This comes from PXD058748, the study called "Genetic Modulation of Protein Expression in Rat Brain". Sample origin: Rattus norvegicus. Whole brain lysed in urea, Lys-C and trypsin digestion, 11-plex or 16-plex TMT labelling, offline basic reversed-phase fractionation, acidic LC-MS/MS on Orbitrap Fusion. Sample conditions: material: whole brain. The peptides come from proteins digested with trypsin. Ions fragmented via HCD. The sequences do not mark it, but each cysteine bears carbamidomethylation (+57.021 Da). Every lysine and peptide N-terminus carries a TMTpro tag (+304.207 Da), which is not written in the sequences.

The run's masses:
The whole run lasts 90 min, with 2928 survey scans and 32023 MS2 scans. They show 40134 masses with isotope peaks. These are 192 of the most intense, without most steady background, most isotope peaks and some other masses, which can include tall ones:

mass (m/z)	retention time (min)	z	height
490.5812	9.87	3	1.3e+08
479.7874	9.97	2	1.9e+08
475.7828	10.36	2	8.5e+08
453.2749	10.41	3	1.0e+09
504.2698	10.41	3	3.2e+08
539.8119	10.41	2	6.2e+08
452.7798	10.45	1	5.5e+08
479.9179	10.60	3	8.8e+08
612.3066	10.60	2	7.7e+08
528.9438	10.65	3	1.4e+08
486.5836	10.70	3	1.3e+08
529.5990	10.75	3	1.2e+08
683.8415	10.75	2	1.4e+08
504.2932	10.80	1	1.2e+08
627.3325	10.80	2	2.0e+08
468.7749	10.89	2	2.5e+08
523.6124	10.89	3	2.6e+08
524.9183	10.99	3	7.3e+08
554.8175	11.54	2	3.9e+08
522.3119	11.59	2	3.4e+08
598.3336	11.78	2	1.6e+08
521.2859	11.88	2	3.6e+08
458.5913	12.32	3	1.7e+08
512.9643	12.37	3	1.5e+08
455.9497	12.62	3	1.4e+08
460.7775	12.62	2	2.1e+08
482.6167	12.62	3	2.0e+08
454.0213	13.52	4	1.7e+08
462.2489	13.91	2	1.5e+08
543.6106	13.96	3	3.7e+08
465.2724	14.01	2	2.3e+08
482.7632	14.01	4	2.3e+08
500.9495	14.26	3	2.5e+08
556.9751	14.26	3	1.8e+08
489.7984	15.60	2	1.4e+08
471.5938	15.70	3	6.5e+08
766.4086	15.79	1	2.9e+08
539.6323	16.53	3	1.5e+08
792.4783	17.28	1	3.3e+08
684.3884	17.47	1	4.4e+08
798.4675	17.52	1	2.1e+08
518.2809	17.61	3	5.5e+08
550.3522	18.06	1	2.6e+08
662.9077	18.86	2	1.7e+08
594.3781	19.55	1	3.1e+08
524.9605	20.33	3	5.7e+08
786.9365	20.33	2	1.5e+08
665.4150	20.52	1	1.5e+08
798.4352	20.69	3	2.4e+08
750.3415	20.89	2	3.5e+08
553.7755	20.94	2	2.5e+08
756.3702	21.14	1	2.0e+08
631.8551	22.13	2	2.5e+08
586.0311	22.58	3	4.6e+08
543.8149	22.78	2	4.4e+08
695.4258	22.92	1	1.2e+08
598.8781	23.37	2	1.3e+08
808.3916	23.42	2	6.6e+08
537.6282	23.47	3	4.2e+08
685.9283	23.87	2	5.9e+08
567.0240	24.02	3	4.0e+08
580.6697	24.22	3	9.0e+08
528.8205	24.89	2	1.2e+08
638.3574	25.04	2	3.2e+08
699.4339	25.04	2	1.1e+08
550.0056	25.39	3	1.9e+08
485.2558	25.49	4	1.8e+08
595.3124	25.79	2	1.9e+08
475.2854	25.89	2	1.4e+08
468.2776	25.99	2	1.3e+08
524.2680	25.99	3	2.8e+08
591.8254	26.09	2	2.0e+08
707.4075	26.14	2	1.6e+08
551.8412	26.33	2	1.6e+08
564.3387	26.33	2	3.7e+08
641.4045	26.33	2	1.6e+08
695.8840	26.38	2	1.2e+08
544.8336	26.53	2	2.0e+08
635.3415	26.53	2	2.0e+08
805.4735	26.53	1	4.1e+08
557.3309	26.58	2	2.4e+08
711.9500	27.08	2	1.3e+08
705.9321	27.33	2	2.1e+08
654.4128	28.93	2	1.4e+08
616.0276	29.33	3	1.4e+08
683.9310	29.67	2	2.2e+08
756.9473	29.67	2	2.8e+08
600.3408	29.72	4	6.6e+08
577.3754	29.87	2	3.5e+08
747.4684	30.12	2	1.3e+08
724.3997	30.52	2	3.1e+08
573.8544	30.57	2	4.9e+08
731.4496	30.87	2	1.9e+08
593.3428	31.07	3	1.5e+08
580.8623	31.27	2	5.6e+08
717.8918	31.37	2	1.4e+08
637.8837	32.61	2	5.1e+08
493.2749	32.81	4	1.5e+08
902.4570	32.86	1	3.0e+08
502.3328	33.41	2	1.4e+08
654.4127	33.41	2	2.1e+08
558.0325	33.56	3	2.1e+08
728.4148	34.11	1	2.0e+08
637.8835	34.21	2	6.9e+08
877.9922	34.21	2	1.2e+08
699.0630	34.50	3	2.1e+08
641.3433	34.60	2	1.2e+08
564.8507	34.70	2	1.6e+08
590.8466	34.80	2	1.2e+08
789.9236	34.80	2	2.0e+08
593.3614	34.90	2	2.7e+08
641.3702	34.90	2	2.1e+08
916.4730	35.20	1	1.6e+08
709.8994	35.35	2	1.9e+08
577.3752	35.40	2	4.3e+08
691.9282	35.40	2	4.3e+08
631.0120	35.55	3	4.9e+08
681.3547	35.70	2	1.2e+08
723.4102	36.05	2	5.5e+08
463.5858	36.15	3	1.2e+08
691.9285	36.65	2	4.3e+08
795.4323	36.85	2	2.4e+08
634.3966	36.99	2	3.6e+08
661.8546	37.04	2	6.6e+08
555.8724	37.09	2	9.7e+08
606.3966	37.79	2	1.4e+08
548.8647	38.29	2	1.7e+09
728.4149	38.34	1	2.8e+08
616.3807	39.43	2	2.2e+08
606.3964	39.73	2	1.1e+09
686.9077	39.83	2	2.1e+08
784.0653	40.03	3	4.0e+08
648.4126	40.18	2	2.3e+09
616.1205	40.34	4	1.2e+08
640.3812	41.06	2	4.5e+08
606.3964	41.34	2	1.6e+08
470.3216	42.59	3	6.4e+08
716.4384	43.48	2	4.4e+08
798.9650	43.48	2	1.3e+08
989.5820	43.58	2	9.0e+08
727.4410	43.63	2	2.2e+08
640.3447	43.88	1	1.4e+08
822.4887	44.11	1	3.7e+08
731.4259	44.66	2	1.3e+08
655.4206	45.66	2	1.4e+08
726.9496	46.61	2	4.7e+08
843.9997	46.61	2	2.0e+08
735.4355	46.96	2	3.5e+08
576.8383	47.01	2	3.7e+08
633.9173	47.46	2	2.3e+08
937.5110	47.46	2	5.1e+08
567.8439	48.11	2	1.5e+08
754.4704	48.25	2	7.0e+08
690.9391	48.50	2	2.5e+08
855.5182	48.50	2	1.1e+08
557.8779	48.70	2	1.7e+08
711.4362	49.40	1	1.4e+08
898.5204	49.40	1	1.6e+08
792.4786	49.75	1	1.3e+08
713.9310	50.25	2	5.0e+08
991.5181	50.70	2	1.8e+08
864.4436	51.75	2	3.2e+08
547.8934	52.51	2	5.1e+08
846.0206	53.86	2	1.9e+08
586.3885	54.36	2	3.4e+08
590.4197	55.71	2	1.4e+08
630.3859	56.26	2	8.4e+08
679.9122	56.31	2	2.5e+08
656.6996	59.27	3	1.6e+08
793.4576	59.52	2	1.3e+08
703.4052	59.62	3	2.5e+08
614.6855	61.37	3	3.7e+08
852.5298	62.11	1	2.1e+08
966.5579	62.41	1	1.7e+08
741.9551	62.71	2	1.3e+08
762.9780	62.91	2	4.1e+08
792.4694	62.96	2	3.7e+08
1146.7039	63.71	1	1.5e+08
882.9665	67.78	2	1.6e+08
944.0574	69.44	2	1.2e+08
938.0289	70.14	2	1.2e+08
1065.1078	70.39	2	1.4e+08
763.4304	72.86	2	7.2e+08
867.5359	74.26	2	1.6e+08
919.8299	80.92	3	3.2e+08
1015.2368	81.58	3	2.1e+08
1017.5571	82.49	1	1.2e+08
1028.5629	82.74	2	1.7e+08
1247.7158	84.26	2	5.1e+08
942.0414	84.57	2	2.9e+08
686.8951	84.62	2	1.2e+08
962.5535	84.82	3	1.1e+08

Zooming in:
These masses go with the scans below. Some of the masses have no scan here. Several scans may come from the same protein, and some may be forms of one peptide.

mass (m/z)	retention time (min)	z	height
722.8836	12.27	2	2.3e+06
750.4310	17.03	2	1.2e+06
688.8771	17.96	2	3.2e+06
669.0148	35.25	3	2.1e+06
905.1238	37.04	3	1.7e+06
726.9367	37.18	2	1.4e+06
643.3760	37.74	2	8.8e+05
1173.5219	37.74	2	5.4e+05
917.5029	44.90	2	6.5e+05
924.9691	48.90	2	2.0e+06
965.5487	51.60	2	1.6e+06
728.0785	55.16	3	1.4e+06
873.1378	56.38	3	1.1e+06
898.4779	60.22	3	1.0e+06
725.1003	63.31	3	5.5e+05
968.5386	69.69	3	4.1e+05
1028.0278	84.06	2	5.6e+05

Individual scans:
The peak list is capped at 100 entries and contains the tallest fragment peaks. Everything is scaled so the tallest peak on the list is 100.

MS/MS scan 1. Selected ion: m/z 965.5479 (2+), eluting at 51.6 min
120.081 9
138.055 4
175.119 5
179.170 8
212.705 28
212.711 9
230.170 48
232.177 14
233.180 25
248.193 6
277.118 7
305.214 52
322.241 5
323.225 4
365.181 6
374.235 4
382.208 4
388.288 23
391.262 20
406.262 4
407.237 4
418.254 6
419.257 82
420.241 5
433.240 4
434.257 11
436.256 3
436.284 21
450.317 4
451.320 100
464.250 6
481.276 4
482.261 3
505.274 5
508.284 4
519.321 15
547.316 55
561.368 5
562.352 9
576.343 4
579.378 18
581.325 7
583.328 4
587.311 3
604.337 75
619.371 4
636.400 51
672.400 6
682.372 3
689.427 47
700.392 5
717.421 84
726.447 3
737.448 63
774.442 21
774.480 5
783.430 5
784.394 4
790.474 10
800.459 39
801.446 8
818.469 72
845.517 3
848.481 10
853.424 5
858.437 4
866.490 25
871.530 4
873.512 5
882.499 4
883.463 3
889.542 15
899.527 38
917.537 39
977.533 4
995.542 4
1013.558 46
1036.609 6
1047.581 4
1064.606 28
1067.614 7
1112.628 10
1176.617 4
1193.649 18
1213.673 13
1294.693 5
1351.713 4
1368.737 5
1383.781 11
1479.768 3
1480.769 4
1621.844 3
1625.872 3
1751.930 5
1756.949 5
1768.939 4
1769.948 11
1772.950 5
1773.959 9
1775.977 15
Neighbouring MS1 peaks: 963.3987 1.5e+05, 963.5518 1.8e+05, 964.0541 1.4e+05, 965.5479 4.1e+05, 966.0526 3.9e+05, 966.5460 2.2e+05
Best candidate: NQGLTVFETGQK - almost certain, 99%
From: Pre-mRNA-processing factor 17 (Cdc40, B2RYC1)
Peak labels:
451.320,y1
717.421,b4
419.257,b1
604.337,b3
818.469,b5
737.448,y4
547.316,b2
305.214,intact tag
636.400,y3
689.427,a4
1013.558,y6
917.537,b6
800.459,b5-H2O
899.527,b6-H2O
1064.606,b7
866.490,y5
391.262,a1
1193.649,b8
579.378,y2
889.542,a6
519.321,a2
1213.673,y8
1383.781,y10
848.481,y5-H2O
1112.628,y7
790.474,a5
120.081,Imm-F
562.352,y2-NH3
801.446,b5-NH3
277.118,internal FE
1036.609,a7
561.368,y2-H2O
1294.693,b9
700.392,b4-NH3
576.343,a3
1047.581,b7-NH3
1351.713,b10
1480.769,b11 iso1
619.371,y3-NH3
1176.617,b8-NH3
995.542,y6-H2O
587.311,b3-NH3
1479.768,b11

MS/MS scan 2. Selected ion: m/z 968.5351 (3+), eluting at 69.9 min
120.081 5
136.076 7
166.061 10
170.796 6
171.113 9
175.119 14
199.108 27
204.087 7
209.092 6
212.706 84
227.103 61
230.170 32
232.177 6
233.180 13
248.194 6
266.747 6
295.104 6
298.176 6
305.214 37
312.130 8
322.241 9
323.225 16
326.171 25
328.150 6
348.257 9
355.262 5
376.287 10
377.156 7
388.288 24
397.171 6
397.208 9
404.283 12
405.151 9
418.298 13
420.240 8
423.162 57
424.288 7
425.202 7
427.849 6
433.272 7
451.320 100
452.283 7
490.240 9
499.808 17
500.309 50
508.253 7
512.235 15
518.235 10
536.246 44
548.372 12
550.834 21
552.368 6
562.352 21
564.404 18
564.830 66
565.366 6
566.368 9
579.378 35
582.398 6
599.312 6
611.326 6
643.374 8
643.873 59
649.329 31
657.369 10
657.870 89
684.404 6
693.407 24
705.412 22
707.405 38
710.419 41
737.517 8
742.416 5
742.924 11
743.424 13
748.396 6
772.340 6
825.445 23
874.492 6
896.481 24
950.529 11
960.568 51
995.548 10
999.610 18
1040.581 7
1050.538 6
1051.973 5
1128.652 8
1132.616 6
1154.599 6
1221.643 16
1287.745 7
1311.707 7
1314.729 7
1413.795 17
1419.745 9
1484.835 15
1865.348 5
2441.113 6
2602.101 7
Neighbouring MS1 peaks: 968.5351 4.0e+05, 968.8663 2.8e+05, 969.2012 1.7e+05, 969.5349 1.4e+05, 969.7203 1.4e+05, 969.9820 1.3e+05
Best candidate: KFDEWVAPTPEVADMQK - almost certain, 99%
From: Activating signal cointegrator 1 complex subunit 2 (Ascc2, A0A8I6ANY1)
Peak labels:
451.320,y1
657.870,b5 2+
564.830,b4 2+
500.309,b3 2+
710.419,y3
707.405,b6 2+
305.214,intact tag
579.378,y2
326.171,internal PEV
896.481,y5
825.445,y4
562.352,y2-NH3
999.610,b3
1413.795,b6
1221.643,y8
1484.835,b7
512.235,internal PEVAD
743.424,b7 2+ iso1
742.924,b7 2+
995.548,y6
397.208,internal PEVA
1419.745,y10
737.517,b1
1128.652,b4
425.202,internal PTPE
1314.729,b5
611.326,y8 2+
1154.599,b15-NH3 2+
328.150,internal TPE
120.081,Imm-F

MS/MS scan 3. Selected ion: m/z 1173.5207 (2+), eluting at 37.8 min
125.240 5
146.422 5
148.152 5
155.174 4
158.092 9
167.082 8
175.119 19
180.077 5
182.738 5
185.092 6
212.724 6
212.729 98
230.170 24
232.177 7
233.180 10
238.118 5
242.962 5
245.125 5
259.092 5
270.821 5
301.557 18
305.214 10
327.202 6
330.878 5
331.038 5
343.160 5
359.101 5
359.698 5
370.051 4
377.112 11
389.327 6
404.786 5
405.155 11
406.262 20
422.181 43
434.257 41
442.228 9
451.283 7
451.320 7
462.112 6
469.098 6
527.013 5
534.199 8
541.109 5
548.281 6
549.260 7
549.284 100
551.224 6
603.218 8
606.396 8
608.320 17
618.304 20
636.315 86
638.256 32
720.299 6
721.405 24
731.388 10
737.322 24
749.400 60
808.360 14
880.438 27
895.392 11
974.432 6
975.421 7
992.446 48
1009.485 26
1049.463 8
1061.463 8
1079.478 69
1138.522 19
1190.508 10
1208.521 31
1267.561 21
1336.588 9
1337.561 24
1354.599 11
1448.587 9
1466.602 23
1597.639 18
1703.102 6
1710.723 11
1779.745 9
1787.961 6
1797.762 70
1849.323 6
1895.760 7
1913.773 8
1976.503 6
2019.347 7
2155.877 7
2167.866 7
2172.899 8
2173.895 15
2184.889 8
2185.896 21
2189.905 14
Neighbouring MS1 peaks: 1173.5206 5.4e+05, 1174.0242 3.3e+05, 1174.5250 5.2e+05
Best candidate: EDSIMEEESPSAVSECSR - almost certain, 99%
From: E3 ubiquitin-protein ligase (Ubr1, D5MTG9)
Peak labels:
549.284,b2
636.315,b3
1797.762,y16
1079.478,y10
749.400,b4
992.446,y9
422.181,y3
434.257,b1
638.256,y5
1208.521,y11
880.438,b5
1009.485,b6
1337.561,y12
737.322,y6
721.405,a4
1466.602,y13
1267.561,b8
618.304,b3-H2O
406.262,a1
175.119,y1
1138.522,b7
1597.639,y14
608.320,a3
808.360,y7
895.392,y8
405.155,y3-NH3
1710.723,y15
1354.599,b9
377.112,internal SEC
1190.508,y11-H2O
731.388,b4-H2O
305.214,intact tag
1448.587,y13-H2O
158.092,y1-NH3
1779.745,y16-H2O
1336.588,b9-H2O
442.228,internal PSAVS
1061.463,y10-H2O
534.199,y4-NH3
167.082,internal SP-H2O
975.421,y9-NH3
1895.760,y17-NH3
551.224,y4
974.432,y9-H2O
185.092,internal SP
720.299,y6-NH3
245.125,y2-NH3
359.101,internal SEC-H2O
259.092,internal EE
343.160,internal SPSA

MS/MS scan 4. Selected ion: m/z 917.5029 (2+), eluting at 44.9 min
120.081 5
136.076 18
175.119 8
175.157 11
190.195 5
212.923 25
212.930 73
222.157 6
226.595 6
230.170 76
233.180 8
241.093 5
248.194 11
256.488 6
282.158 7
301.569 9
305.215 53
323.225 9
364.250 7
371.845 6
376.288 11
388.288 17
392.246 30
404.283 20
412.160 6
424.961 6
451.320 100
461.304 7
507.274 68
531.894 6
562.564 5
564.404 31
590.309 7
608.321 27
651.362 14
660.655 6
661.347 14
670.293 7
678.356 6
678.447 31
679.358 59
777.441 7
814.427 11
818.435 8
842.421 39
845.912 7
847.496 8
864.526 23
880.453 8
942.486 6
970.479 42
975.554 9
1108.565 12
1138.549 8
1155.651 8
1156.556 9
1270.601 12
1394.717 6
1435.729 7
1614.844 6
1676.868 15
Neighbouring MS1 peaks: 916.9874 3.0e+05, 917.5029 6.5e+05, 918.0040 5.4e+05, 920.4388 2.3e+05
Best candidate: SDTAYQWNLK - almost certain, 99%
From: Oligodendrocyte-myelin glycoprotein (Omg, F7EYB9)
Peak labels:
451.320,y1
507.274,b2
679.358,b4
305.215,intact tag
970.479,b6
842.421,b5
678.447,y3
564.404,y2
392.246,b1
608.321,b3
864.526,y4
136.076,Imm-Y
651.362,a4
661.347,b4-H2O
1270.601,b8
814.427,a5
975.554,y5-NH3
1156.556,b7
847.496,y4-NH3
1138.549,b7-H2O
1155.651,y6
590.309,b3-H2O
364.250,a1
942.486,a6

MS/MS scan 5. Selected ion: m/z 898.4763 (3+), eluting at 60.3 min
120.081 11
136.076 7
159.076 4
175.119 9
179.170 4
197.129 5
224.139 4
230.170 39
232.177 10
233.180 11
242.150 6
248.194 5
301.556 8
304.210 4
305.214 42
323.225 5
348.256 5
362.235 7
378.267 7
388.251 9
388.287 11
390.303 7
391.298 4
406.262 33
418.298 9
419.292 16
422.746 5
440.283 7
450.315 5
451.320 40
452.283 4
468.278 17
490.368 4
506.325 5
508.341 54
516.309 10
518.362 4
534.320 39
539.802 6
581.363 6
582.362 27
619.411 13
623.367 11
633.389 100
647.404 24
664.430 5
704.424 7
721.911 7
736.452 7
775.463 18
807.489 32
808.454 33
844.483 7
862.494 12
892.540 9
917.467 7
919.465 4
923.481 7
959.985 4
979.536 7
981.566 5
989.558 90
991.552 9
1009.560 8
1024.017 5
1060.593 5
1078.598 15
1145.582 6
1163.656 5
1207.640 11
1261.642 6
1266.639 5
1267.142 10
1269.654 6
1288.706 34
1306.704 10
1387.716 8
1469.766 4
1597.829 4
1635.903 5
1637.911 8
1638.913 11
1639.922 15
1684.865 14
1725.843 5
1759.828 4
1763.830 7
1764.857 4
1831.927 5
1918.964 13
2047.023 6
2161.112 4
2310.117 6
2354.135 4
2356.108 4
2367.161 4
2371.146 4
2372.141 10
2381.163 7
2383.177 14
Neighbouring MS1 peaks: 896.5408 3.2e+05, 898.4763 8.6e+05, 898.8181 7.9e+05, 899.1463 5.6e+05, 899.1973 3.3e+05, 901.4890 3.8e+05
Best candidate: TQLQSFSQYVENRPEMK - almost certain, 99%
From: EH domain binding protein 1 (Ehbp1, F1LVX2)
Peak labels:
305.214,intact tag
451.320,y1
534.320,b2
1288.706,y8-H2O
406.262,b1
808.454,y4
582.362,y2
647.404,b3
775.463,b4
1078.598,y6
1684.865,y11
1918.964,y13
619.411,a3
862.494,b5
120.081,Imm-F
1207.640,y7
1306.704,y8
516.309,b2-H2O
991.552,b6-H2O
1387.716,b9
1009.560,b6
378.267,a1
844.483,b5-H2O
136.076,Imm-Y
539.802,y6 2+
2047.023,y14
1060.593,y6-H2O
1024.017,y14 2+
1831.927,y12
506.325,a2
981.566,a6
1469.766,y9
959.985,y13 2+
1597.829,y10

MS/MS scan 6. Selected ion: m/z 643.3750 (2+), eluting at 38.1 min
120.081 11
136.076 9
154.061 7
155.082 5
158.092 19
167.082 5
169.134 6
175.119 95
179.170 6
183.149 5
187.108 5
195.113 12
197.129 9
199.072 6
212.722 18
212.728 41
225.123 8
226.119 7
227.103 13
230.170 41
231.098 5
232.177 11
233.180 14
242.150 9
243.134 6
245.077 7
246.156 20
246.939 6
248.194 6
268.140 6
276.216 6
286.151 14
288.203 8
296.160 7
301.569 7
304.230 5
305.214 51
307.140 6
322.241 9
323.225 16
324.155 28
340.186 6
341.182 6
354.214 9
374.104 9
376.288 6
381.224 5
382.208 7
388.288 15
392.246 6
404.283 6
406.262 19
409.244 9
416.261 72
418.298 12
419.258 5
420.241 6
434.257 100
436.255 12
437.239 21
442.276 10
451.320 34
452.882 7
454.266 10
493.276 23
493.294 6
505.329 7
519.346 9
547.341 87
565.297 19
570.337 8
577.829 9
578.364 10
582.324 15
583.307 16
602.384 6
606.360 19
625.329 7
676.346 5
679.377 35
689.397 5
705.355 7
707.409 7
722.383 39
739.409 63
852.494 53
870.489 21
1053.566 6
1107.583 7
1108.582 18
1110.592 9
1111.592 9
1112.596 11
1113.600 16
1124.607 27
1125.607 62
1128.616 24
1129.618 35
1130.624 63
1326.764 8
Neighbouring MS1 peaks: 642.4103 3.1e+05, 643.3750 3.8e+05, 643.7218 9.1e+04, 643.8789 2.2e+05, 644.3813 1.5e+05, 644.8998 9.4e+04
Best candidate: ELPPELQR - less likely, 30%
From: E3 ubiquitin-protein ligase (Ubr1, D5MTG9), if the peptide is right
Peak labels:
434.257,b1
175.119,y1
547.341,b2
416.261,y3
739.409,y6
852.494,y7
305.214,intact tag
722.383,y6-NH3
324.155,internal PPE
870.489,b5
437.239,internal LPPE
565.297,internal PPELQ
406.262,a1
158.092,y1-NH3
286.151,y2-NH3
519.346,a2
625.329,y5-NH3
340.186,internal PEL

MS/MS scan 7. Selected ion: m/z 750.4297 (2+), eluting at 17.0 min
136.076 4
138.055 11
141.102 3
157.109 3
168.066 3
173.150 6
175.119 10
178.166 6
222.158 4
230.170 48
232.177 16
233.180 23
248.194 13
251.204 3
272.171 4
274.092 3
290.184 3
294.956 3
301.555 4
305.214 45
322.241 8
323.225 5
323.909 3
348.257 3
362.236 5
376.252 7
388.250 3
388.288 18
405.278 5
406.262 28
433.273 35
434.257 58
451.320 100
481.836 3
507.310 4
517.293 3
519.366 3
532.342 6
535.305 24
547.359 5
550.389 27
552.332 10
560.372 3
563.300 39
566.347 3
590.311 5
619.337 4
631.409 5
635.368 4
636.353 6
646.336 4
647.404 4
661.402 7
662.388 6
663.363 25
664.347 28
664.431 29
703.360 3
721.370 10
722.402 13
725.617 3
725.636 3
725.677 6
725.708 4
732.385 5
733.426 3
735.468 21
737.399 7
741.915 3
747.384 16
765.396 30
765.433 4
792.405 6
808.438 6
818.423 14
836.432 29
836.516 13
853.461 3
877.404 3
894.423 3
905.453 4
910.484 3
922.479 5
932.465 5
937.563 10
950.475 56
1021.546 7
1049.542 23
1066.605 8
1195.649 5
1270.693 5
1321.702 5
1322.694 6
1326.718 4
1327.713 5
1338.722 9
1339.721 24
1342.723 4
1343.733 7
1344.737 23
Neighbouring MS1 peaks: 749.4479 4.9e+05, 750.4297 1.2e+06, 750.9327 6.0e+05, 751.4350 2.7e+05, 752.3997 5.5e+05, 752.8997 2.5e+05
Best candidate: EETTANVK - almost certain, 99%
From: Oligodendrocyte-myelin glycoprotein (Omg, F7EYB9)
Peak labels:
451.320,y1
434.257,b1
950.475,b6
305.214,intact tag
563.300,b2
765.396,b4
836.432,b5
664.431,y3
664.347,b3
406.262,a1
550.389,y2
535.305,a2
1049.542,b7
735.468,y4
747.384,b4-H2O
818.423,b5-H2O
836.516,y5
937.563,y6
1066.605,y7
737.399,a4
1021.546,a7
808.438,a5
636.353,a3
922.479,a6
932.465,b6-H2O
646.336,b3-H2O
647.404,y3-NH3
741.915,prec-NH3 2+

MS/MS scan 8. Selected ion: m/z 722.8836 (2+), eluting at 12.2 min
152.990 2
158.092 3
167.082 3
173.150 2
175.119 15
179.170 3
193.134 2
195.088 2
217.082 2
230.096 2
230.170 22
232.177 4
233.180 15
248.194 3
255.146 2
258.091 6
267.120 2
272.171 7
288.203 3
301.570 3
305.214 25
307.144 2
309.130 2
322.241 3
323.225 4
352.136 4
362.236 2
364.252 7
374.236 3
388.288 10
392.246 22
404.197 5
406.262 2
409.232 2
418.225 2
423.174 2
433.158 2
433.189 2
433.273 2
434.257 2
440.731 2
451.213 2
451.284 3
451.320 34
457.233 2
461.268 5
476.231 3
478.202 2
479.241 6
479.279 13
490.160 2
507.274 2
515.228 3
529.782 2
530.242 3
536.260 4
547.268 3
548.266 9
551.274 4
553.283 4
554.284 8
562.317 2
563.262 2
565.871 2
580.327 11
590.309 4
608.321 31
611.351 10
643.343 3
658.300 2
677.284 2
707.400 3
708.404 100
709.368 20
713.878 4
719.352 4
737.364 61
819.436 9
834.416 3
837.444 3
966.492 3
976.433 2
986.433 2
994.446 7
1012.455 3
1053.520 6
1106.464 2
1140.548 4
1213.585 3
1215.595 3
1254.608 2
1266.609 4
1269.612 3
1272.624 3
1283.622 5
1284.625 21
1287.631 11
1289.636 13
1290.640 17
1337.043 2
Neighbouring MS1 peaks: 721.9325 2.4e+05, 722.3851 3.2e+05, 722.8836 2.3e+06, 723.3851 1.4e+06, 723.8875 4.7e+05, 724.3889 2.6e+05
Best candidate: SSEEPCK - almost certain, 99%
From: Modulator of VRAC current 1 (Mlc1, D4ABB2)
Peak labels:
708.404,y3
737.364,b4
451.320,y1
608.321,b3
305.214,intact tag
392.246,b1
709.368,a4
479.279,b2
580.327,a3
611.351,y2
819.436,y4-H2O
364.252,a1
994.446,b6
1053.520,y6
258.091,internal PC
461.268,b2-H2O
719.352,b4-H2O
713.878,prec-H2O 2+
590.309,b3-H2O
837.444,y4
966.492,y5
451.284,a2
834.416,b5
230.096,internal PC-CO
217.082,internal SE
976.433,b6-H2O

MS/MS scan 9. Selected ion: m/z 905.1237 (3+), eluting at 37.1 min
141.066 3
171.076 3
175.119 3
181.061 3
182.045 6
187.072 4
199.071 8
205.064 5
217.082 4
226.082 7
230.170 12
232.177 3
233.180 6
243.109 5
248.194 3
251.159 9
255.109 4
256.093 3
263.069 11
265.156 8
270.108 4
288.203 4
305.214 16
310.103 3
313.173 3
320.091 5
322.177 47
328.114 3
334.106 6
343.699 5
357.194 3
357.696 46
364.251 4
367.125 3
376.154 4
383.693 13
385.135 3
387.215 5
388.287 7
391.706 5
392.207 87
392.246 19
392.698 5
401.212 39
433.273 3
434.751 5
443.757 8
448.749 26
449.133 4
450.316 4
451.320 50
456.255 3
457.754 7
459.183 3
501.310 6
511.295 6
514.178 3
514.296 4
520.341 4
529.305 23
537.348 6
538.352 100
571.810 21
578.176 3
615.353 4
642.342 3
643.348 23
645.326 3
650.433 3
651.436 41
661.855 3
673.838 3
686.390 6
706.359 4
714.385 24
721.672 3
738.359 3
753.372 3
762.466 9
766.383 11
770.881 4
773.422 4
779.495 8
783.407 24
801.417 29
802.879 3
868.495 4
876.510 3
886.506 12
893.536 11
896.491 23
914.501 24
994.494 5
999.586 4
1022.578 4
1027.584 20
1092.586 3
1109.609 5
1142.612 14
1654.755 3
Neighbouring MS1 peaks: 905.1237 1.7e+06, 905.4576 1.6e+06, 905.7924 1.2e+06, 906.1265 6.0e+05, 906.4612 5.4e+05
Best candidate: SHNASIIDM[Oxidation]GEESENQLSK - almost certain, 99%
From: Calcium dependent secretion activator (Cadps, A0A8I6AI45)
Peak labels:
538.352,y2
392.207,b5-H2O 2+
451.320,y1
322.177,b3 2+
357.696,b4 2+
651.436,y3
401.212,b5 2+
801.417,b5
448.749,b6-H2O 2+
914.501,b6
714.385,b4
783.407,b5-H2O
643.348,b3
529.305,b2
896.491,b6-H2O
571.810,b8 2+
1027.584,b7
392.246,b1
305.214,intact tag
1142.612,b8
886.506,a6
263.069,internal DM[Oxidation]
893.536,y5
762.466,y4-NH3
779.495,y4
199.071,internal ES-H2O
265.156,b2 2+
457.754,b6 2+
334.106,internal M[Oxidation]GE
686.390,a4
511.295,b2-H2O
501.310,a2
1109.609,y7
243.109,internal NQ
205.064,internal M[Oxidation]G
320.091,internal DM[Oxidation]G
392.698,b5-NH3 2+
773.422,a5
615.353,a3
449.133,internal DM[Oxidation]GE
364.251,a1
514.296,b7 2+
520.341,y2-H2O
217.082,internal ES
1022.578,y6
376.154,internal IDM[Oxidation]
999.586,a7
187.072,internal GE
645.326,b9 2+
1092.586,y7-NH3
673.838,b10 2+
876.510,y5-NH3
459.183,internal SENQ
802.879,b12 2+
738.359,b11 2+
313.173,b3-H2O 2+

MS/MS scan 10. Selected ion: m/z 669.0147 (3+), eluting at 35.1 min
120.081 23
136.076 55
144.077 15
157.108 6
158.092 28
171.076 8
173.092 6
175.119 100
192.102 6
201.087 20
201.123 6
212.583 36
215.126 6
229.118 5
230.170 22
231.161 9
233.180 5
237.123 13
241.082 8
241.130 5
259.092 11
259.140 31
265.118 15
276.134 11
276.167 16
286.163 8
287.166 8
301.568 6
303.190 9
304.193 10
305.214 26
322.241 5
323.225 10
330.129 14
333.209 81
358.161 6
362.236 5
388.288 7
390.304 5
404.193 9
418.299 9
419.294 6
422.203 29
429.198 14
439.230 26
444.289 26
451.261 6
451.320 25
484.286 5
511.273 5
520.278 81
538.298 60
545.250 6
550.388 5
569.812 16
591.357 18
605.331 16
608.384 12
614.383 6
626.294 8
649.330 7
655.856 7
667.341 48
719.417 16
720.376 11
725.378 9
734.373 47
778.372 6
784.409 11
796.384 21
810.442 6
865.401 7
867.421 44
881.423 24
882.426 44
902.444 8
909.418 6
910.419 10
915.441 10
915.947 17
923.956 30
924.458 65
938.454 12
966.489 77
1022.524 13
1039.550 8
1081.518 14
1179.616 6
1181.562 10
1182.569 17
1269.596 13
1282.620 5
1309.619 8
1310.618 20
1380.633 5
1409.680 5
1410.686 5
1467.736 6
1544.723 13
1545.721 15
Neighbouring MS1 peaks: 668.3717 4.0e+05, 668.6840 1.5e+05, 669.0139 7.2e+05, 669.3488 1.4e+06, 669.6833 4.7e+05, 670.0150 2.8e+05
Best candidate: RFQSTDVAEEVYTR - almost certain, 99%
From: Guanine deaminase (Gda, Q9WTT6)
Peak labels:
175.119,y1
520.278,b6 2+
966.489,y8
538.298,y4
136.076,Imm-Y
667.341,y5
734.373,b10 2+
867.421,y7
259.140,y2-NH3
422.203,y3-NH3
158.092,y1-NH3
439.230,y3
305.214,intact tag
120.081,Imm-F
796.384,y6
201.087,internal AE
591.357,b2-NH3
1182.569,y10
719.417,b3-NH3
605.331,b8 2+
569.812,b7 2+
276.167,y2
265.118,internal YT
1545.721,y13 iso1
429.198,internal VAEE
330.129,internal AEE
1081.518,y9
1269.596,y11
1022.524,b6-NH3
237.123,internal YT-CO
1544.723,y13
608.384,b2
259.092,internal EE
276.134,internal FQ
231.161,b1 2+
241.082,internal EE-H2O
626.294,y11-H2O 2+
1039.550,b6
649.330,y5-H2O
778.372,y6-H2O
157.108,y1-H2O
173.092,internal AE-CO
201.123,internal EV-CO
358.161,internal EEV
1467.736,b10
229.118,internal EV
1380.633,y12-NH3
511.273,b6-H2O 2+

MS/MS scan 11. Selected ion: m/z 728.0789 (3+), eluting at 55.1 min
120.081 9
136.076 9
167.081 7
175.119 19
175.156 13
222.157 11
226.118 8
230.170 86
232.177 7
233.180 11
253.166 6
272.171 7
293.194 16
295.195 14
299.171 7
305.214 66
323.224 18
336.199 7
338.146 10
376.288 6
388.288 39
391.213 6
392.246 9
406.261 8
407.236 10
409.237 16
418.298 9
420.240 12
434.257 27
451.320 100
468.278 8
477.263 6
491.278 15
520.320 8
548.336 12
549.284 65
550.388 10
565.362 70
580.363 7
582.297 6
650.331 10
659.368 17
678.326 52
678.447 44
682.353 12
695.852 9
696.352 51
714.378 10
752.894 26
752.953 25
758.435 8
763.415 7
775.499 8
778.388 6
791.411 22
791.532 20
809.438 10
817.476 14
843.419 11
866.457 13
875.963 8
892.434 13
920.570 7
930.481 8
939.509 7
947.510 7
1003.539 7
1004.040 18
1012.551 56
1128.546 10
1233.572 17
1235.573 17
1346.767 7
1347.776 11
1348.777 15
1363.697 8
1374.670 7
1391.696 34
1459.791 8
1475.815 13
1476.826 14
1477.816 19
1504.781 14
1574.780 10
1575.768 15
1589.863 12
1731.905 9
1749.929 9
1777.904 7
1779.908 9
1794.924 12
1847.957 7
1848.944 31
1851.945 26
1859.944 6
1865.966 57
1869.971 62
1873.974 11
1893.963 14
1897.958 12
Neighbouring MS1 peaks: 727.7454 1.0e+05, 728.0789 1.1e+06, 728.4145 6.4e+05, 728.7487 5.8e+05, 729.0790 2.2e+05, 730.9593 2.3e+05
Best candidate: EDEIRESVEIINK - almost certain, 99%
From: Ornithine aminotransferase, mitochondrial (Oat, P04182)
Peak labels:
451.320,y1
565.362,y2
305.214,intact tag
549.284,b2
678.326,b3
696.352,b9 2+
678.447,y3
1391.696,b9
434.257,b1
752.894,b10 2+
752.953,y10 2+
791.411,b4
791.532,y4
817.476,y11 2+
1504.781,b10
866.457,b12 2+
548.336,y2-NH3
650.331,a3
809.438,b11 2+
1731.905,b12
930.481,b5-NH3
1363.697,a9
406.261,a1
1374.670,b9-NH3
763.415,a4
920.570,y5
947.510,b5
582.297,b7 2+

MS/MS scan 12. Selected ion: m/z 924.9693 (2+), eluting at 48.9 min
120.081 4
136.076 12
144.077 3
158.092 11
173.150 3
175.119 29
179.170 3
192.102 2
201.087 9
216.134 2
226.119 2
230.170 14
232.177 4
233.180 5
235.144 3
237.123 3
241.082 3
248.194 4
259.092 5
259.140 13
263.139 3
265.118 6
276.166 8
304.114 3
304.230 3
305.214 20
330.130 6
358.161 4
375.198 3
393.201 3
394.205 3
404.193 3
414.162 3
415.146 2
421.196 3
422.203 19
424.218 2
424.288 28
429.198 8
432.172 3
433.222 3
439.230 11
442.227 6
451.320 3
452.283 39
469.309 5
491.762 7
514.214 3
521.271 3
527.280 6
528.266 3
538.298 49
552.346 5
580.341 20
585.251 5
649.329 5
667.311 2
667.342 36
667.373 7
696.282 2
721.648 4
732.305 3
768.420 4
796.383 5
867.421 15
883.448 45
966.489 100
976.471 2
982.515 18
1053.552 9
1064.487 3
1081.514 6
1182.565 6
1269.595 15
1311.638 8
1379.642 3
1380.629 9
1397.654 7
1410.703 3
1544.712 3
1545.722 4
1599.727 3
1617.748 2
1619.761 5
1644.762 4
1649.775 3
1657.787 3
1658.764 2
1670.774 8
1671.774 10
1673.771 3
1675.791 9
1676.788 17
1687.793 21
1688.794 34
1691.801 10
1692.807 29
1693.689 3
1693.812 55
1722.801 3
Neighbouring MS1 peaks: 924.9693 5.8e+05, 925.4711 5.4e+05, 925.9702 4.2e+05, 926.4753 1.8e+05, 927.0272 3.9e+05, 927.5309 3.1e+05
Relative to scan 10, the neutral mass is about 156.10 Da lighter. Shared peaks include scan 10's y4, y5, y6, y7, y8, y9, y10 and y11. Moved by the same mass: that scan's b2 to 452.283 (b1 here), b6 to 883.448 (b5 here), b10 to 1311.638 (b9 here).
Best candidate: FQSTDVAEEVYTR - almost certain, 99%
From: Guanine deaminase (Gda, Q9WTT6)
Peak labels:
966.489,y8
538.298,y4
883.448,b5
452.283,b1
667.342,y5
175.119,y1
424.288,a1
580.341,b2
305.214,intact tag
422.203,y3-NH3
982.515,b6
867.421,y7
1269.595,y11
259.140,y2-NH3
136.076,Imm-Y
439.230,y3
158.092,y1-NH3
201.087,internal AE
1053.552,b7
1380.629,y12-NH3
276.166,y2
429.198,internal VAEE
1311.638,b9
1397.654,y12
667.373,b3
265.118,internal YT
1182.565,y10
1081.514,y9
330.130,internal AEE
649.329,y5-H2O
259.092,internal EE
796.383,y6
552.346,a2
768.420,b4
120.081,Imm-F
358.161,internal EEV
1379.642,y12-H2O
1657.787,b12-NH3
432.172,internal QSTD
237.123,internal YT-CO
521.271,y4-NH3
304.114,internal STD
263.139,internal VY
1064.487,y9-NH3
1410.703,b10
241.082,internal EE-H2O
235.144,internal VY-CO

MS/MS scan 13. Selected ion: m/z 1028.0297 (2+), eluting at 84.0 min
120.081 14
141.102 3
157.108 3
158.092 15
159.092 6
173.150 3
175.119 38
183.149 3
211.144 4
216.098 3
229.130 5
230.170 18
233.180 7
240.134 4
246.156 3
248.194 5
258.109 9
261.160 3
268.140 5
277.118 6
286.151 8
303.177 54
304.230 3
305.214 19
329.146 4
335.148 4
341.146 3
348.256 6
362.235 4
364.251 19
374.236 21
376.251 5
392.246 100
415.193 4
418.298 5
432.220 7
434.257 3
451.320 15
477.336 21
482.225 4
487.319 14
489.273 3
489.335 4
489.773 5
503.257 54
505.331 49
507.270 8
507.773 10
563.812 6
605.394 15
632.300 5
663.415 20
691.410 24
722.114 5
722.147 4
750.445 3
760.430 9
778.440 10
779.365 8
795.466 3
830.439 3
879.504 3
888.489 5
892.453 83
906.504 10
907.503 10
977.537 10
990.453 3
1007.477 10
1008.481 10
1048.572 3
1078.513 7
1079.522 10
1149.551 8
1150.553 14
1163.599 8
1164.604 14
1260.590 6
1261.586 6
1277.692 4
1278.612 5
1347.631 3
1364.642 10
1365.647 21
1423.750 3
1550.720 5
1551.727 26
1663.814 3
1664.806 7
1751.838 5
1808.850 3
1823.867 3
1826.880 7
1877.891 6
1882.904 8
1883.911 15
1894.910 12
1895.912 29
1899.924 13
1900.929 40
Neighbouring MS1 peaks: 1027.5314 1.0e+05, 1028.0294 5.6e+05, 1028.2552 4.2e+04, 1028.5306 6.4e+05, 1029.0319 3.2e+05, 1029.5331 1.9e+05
Best candidate: SLWSQAADLFEAEGAR - almost certain, 99%
From: Glutamyl-tRNA(Gln) amidotransferase subunit A, mitochondrial (Qrsl1, Q5FWT5)
Peak labels:
392.246,b1
892.453,y8
303.177,y3
503.257,y5
505.331,b2
175.119,y1
691.410,b3
477.336,a2
663.415,a3
305.214,intact tag
364.251,a1
158.092,y1-NH3
120.081,Imm-F
487.319,b2-H2O
907.503,b5 iso1
1364.642,y13
778.440,b4
1008.481,y9 iso1
977.537,b6
906.504,b5
1079.522,y10 iso1
1007.477,y9
760.430,b4-H2O
258.109,internal AAD
1149.551,y11
779.365,y7
1163.599,b8
286.151,y3-NH3
432.220,y4
1078.513,y10
277.118,internal FE
1261.586,y12-NH3 iso1
1260.590,y12-NH3
159.092,Imm-W
632.300,y6
229.130,y2-NH3
1550.720,y14
888.489,b5-H2O
329.146,internal AEGA
415.193,y4-NH3
157.108,y1-H2O
1048.572,b7
261.160,internal LF
216.098,internal SQ
990.453,y9-NH3
1663.814,y15
246.156,y2
750.445,a4
1423.750,b10

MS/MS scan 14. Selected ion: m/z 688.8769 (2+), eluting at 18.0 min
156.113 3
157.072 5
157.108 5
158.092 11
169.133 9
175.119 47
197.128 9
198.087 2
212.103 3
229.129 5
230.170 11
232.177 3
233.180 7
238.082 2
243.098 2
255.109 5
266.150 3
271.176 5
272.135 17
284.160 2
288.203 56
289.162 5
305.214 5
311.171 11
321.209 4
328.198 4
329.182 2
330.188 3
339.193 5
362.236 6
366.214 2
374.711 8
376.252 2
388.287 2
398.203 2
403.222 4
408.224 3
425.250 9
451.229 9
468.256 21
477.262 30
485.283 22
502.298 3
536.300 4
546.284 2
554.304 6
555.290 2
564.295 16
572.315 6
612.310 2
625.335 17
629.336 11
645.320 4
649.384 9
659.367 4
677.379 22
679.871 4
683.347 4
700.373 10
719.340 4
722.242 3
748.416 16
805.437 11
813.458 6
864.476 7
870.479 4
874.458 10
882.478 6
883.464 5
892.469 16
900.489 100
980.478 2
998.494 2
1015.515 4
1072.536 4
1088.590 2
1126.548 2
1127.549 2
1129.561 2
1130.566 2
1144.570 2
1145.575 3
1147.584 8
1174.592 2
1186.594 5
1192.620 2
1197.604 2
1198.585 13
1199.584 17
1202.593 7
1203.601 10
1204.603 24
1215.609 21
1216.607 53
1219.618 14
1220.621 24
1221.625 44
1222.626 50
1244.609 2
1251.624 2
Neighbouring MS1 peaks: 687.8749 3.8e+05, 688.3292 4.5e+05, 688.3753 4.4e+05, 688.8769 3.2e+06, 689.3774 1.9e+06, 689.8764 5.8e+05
Best candidate: GDSLAGSPVNR - almost certain, 99%
From: Metal transporter (Cnnm1, A0A8I6G7K3)
Peak labels:
900.489,y9
175.119,y1
477.262,b2
677.379,b4
485.283,y4
468.256,y4-NH3
272.135,y2-NH3
748.416,b5
564.295,b3
892.469,b7
158.092,y1-NH3
311.171,internal PVN
629.336,y6
805.437,b6
700.373,y7
874.458,b7-H2O
169.133,internal PV-CO
197.128,internal PV
649.384,a4
864.476,a7
882.478,y9-H2O
572.315,y5
362.236,b1
813.458,y8
554.304,y5-H2O
305.214,intact tag
883.464,y9-NH3
289.162,y2
157.108,y1-H2O
1015.515,y10
679.871,prec-H2O 2+
683.347,y7-NH3
659.367,b4-H2O
536.300,a3
266.150,internal SPV-H2O
284.160,internal SPV
998.494,y10-NH3
546.284,b3-H2O
555.290,y5-NH3
1088.590,b9
612.310,y6-NH3
329.182,internal SLAG
398.203,internal SPVN

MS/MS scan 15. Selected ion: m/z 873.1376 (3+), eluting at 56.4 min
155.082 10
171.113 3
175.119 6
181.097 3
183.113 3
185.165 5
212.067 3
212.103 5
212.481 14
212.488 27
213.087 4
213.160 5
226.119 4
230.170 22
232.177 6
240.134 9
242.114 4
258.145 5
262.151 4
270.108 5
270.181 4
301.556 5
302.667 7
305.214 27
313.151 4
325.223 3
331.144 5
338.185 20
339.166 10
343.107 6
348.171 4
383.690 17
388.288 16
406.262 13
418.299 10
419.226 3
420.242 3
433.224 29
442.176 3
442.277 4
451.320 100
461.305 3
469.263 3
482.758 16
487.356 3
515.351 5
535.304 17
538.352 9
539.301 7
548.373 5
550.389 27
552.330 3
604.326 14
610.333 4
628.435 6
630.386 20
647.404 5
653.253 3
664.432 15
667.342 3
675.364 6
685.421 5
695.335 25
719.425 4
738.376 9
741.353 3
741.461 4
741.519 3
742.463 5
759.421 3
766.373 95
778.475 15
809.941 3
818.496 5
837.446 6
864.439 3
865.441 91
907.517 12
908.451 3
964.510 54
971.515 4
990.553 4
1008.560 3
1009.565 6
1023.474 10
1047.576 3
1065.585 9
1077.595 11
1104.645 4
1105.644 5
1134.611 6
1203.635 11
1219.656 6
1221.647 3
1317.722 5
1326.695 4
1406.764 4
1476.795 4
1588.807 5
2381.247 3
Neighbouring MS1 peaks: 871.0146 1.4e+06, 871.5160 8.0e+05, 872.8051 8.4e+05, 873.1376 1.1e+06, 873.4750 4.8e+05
Best candidate: TECAVVLGSLAM[Oxidation]GTENNVK - highly likely, 90%
From: Armadillo repeat-containing protein 8 (Armc8, F1M943)
Peak labels:
451.320,y1
766.373,b4
865.441,b5
964.510,b6
305.214,intact tag
550.389,y2
695.335,b3
535.304,b2
664.432,y3
778.475,y4
406.262,b1
907.517,y5
1077.595,b7
1203.635,b9-H2O
1065.585,y7
240.134,internal LGS-H2O
738.376,a4
1134.611,b8
837.446,a5
1219.656,y9-CH4SO
647.404,y3-NH3
258.145,internal LGS
331.144,internal CAV
185.165,internal VL-CO
213.160,internal VL
1476.795,y12-CH4SO
270.181,internal AVV
990.553,y6-H2O
667.342,a3
1047.576,y7-H2O
1221.647,b9
171.113,internal AV
1008.560,y6

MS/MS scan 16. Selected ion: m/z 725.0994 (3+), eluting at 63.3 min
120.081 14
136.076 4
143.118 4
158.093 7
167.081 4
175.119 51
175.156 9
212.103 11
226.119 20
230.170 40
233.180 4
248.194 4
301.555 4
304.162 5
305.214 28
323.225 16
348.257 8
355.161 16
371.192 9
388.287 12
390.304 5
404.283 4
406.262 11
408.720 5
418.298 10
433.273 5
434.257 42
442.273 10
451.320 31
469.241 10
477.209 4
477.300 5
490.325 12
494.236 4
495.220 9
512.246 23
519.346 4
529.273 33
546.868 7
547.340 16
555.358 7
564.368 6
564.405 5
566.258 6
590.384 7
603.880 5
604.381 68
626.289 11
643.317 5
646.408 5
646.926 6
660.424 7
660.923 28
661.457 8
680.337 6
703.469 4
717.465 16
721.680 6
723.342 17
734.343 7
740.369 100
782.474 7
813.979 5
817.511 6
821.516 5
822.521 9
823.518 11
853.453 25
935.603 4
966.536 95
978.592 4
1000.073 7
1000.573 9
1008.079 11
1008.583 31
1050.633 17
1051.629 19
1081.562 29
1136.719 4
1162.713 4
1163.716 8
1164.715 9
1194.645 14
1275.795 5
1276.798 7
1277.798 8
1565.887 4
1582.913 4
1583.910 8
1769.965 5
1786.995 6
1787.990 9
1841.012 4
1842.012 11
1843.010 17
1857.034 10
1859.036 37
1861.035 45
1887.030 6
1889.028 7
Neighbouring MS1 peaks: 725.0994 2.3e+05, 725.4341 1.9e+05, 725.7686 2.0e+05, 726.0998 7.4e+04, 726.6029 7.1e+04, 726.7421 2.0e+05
Best candidate: ELKIDIIPNPQER - almost certain, 99%
From: Heat shock protein HSP 90-beta (Hsp90ab1, P34058)
Peak labels:
740.369,y6
966.536,y8
604.381,b5 2+
175.119,y1
434.257,b1
529.273,y4
1081.562,y9
660.923,b6 2+
305.214,intact tag
853.453,y7
512.246,y4-NH3
226.119,internal PQ
723.342,y6-NH3
717.465,b7 2+
547.340,b2
355.161,internal PQE
1194.645,y10
490.325,b3 2+
212.103,internal PN
626.289,y5-NH3
406.262,a1
158.093,y1-NH3
546.868,b4 2+
566.258,internal PNPQE
643.317,y5
813.979,y11 2+
304.162,y2
519.346,a2

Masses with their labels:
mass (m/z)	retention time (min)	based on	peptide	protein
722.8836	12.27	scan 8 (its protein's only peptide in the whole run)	SSEEPCK	Mlc1 (rests on one peptide)
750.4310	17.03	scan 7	EETTANVK	Omg
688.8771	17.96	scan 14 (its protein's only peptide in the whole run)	GDSLAGSPVNR	Cnnm1 (rests on one peptide)
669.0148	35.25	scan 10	RFQSTDVAEEVYTR	Gda
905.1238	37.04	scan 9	SHNASIIDM[Oxidation]GEESENQLSK	Cadps
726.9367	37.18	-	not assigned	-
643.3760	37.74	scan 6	ELPPELQR (only a guess)	Ubr1, if the peptide is right
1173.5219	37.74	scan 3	EDSIMEEESPSAVSECSR	Ubr1
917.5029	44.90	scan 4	SDTAYQWNLK	Omg
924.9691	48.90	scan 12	FQSTDVAEEVYTR	Gda
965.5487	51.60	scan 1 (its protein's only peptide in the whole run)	NQGLTVFETGQK	Cdc40 (rests on one peptide)
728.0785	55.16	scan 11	EDEIRESVEIINK	Oat
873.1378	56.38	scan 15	TECAVVLGSLAM[Oxidation]GTENNVK	Armc8
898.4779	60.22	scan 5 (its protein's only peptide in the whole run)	TQLQSFSQYVENRPEMK	Ehbp1 (rests on one peptide)
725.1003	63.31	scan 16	ELKIDIIPNPQER	Hsp90ab1
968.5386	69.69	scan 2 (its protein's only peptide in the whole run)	KFDEWVAPTPEVADMQK	Ascc2 (rests on one peptide)
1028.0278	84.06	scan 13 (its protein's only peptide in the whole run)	SLWSQAADLFEAEGAR	Qrsl1 (rests on one peptide)

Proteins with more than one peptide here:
- Scans 4 and 7: 2 peptides of Oligodendrocyte-myelin glycoprotein (Omg, F7EYB9). These scans cover residues 120-129 and 408-415 of its 443 residues.
- Scans 10 and 12: 2 peptides of Guanine deaminase (Gda, Q9WTT6). These scans cover residues 113-126 of its 454 residues.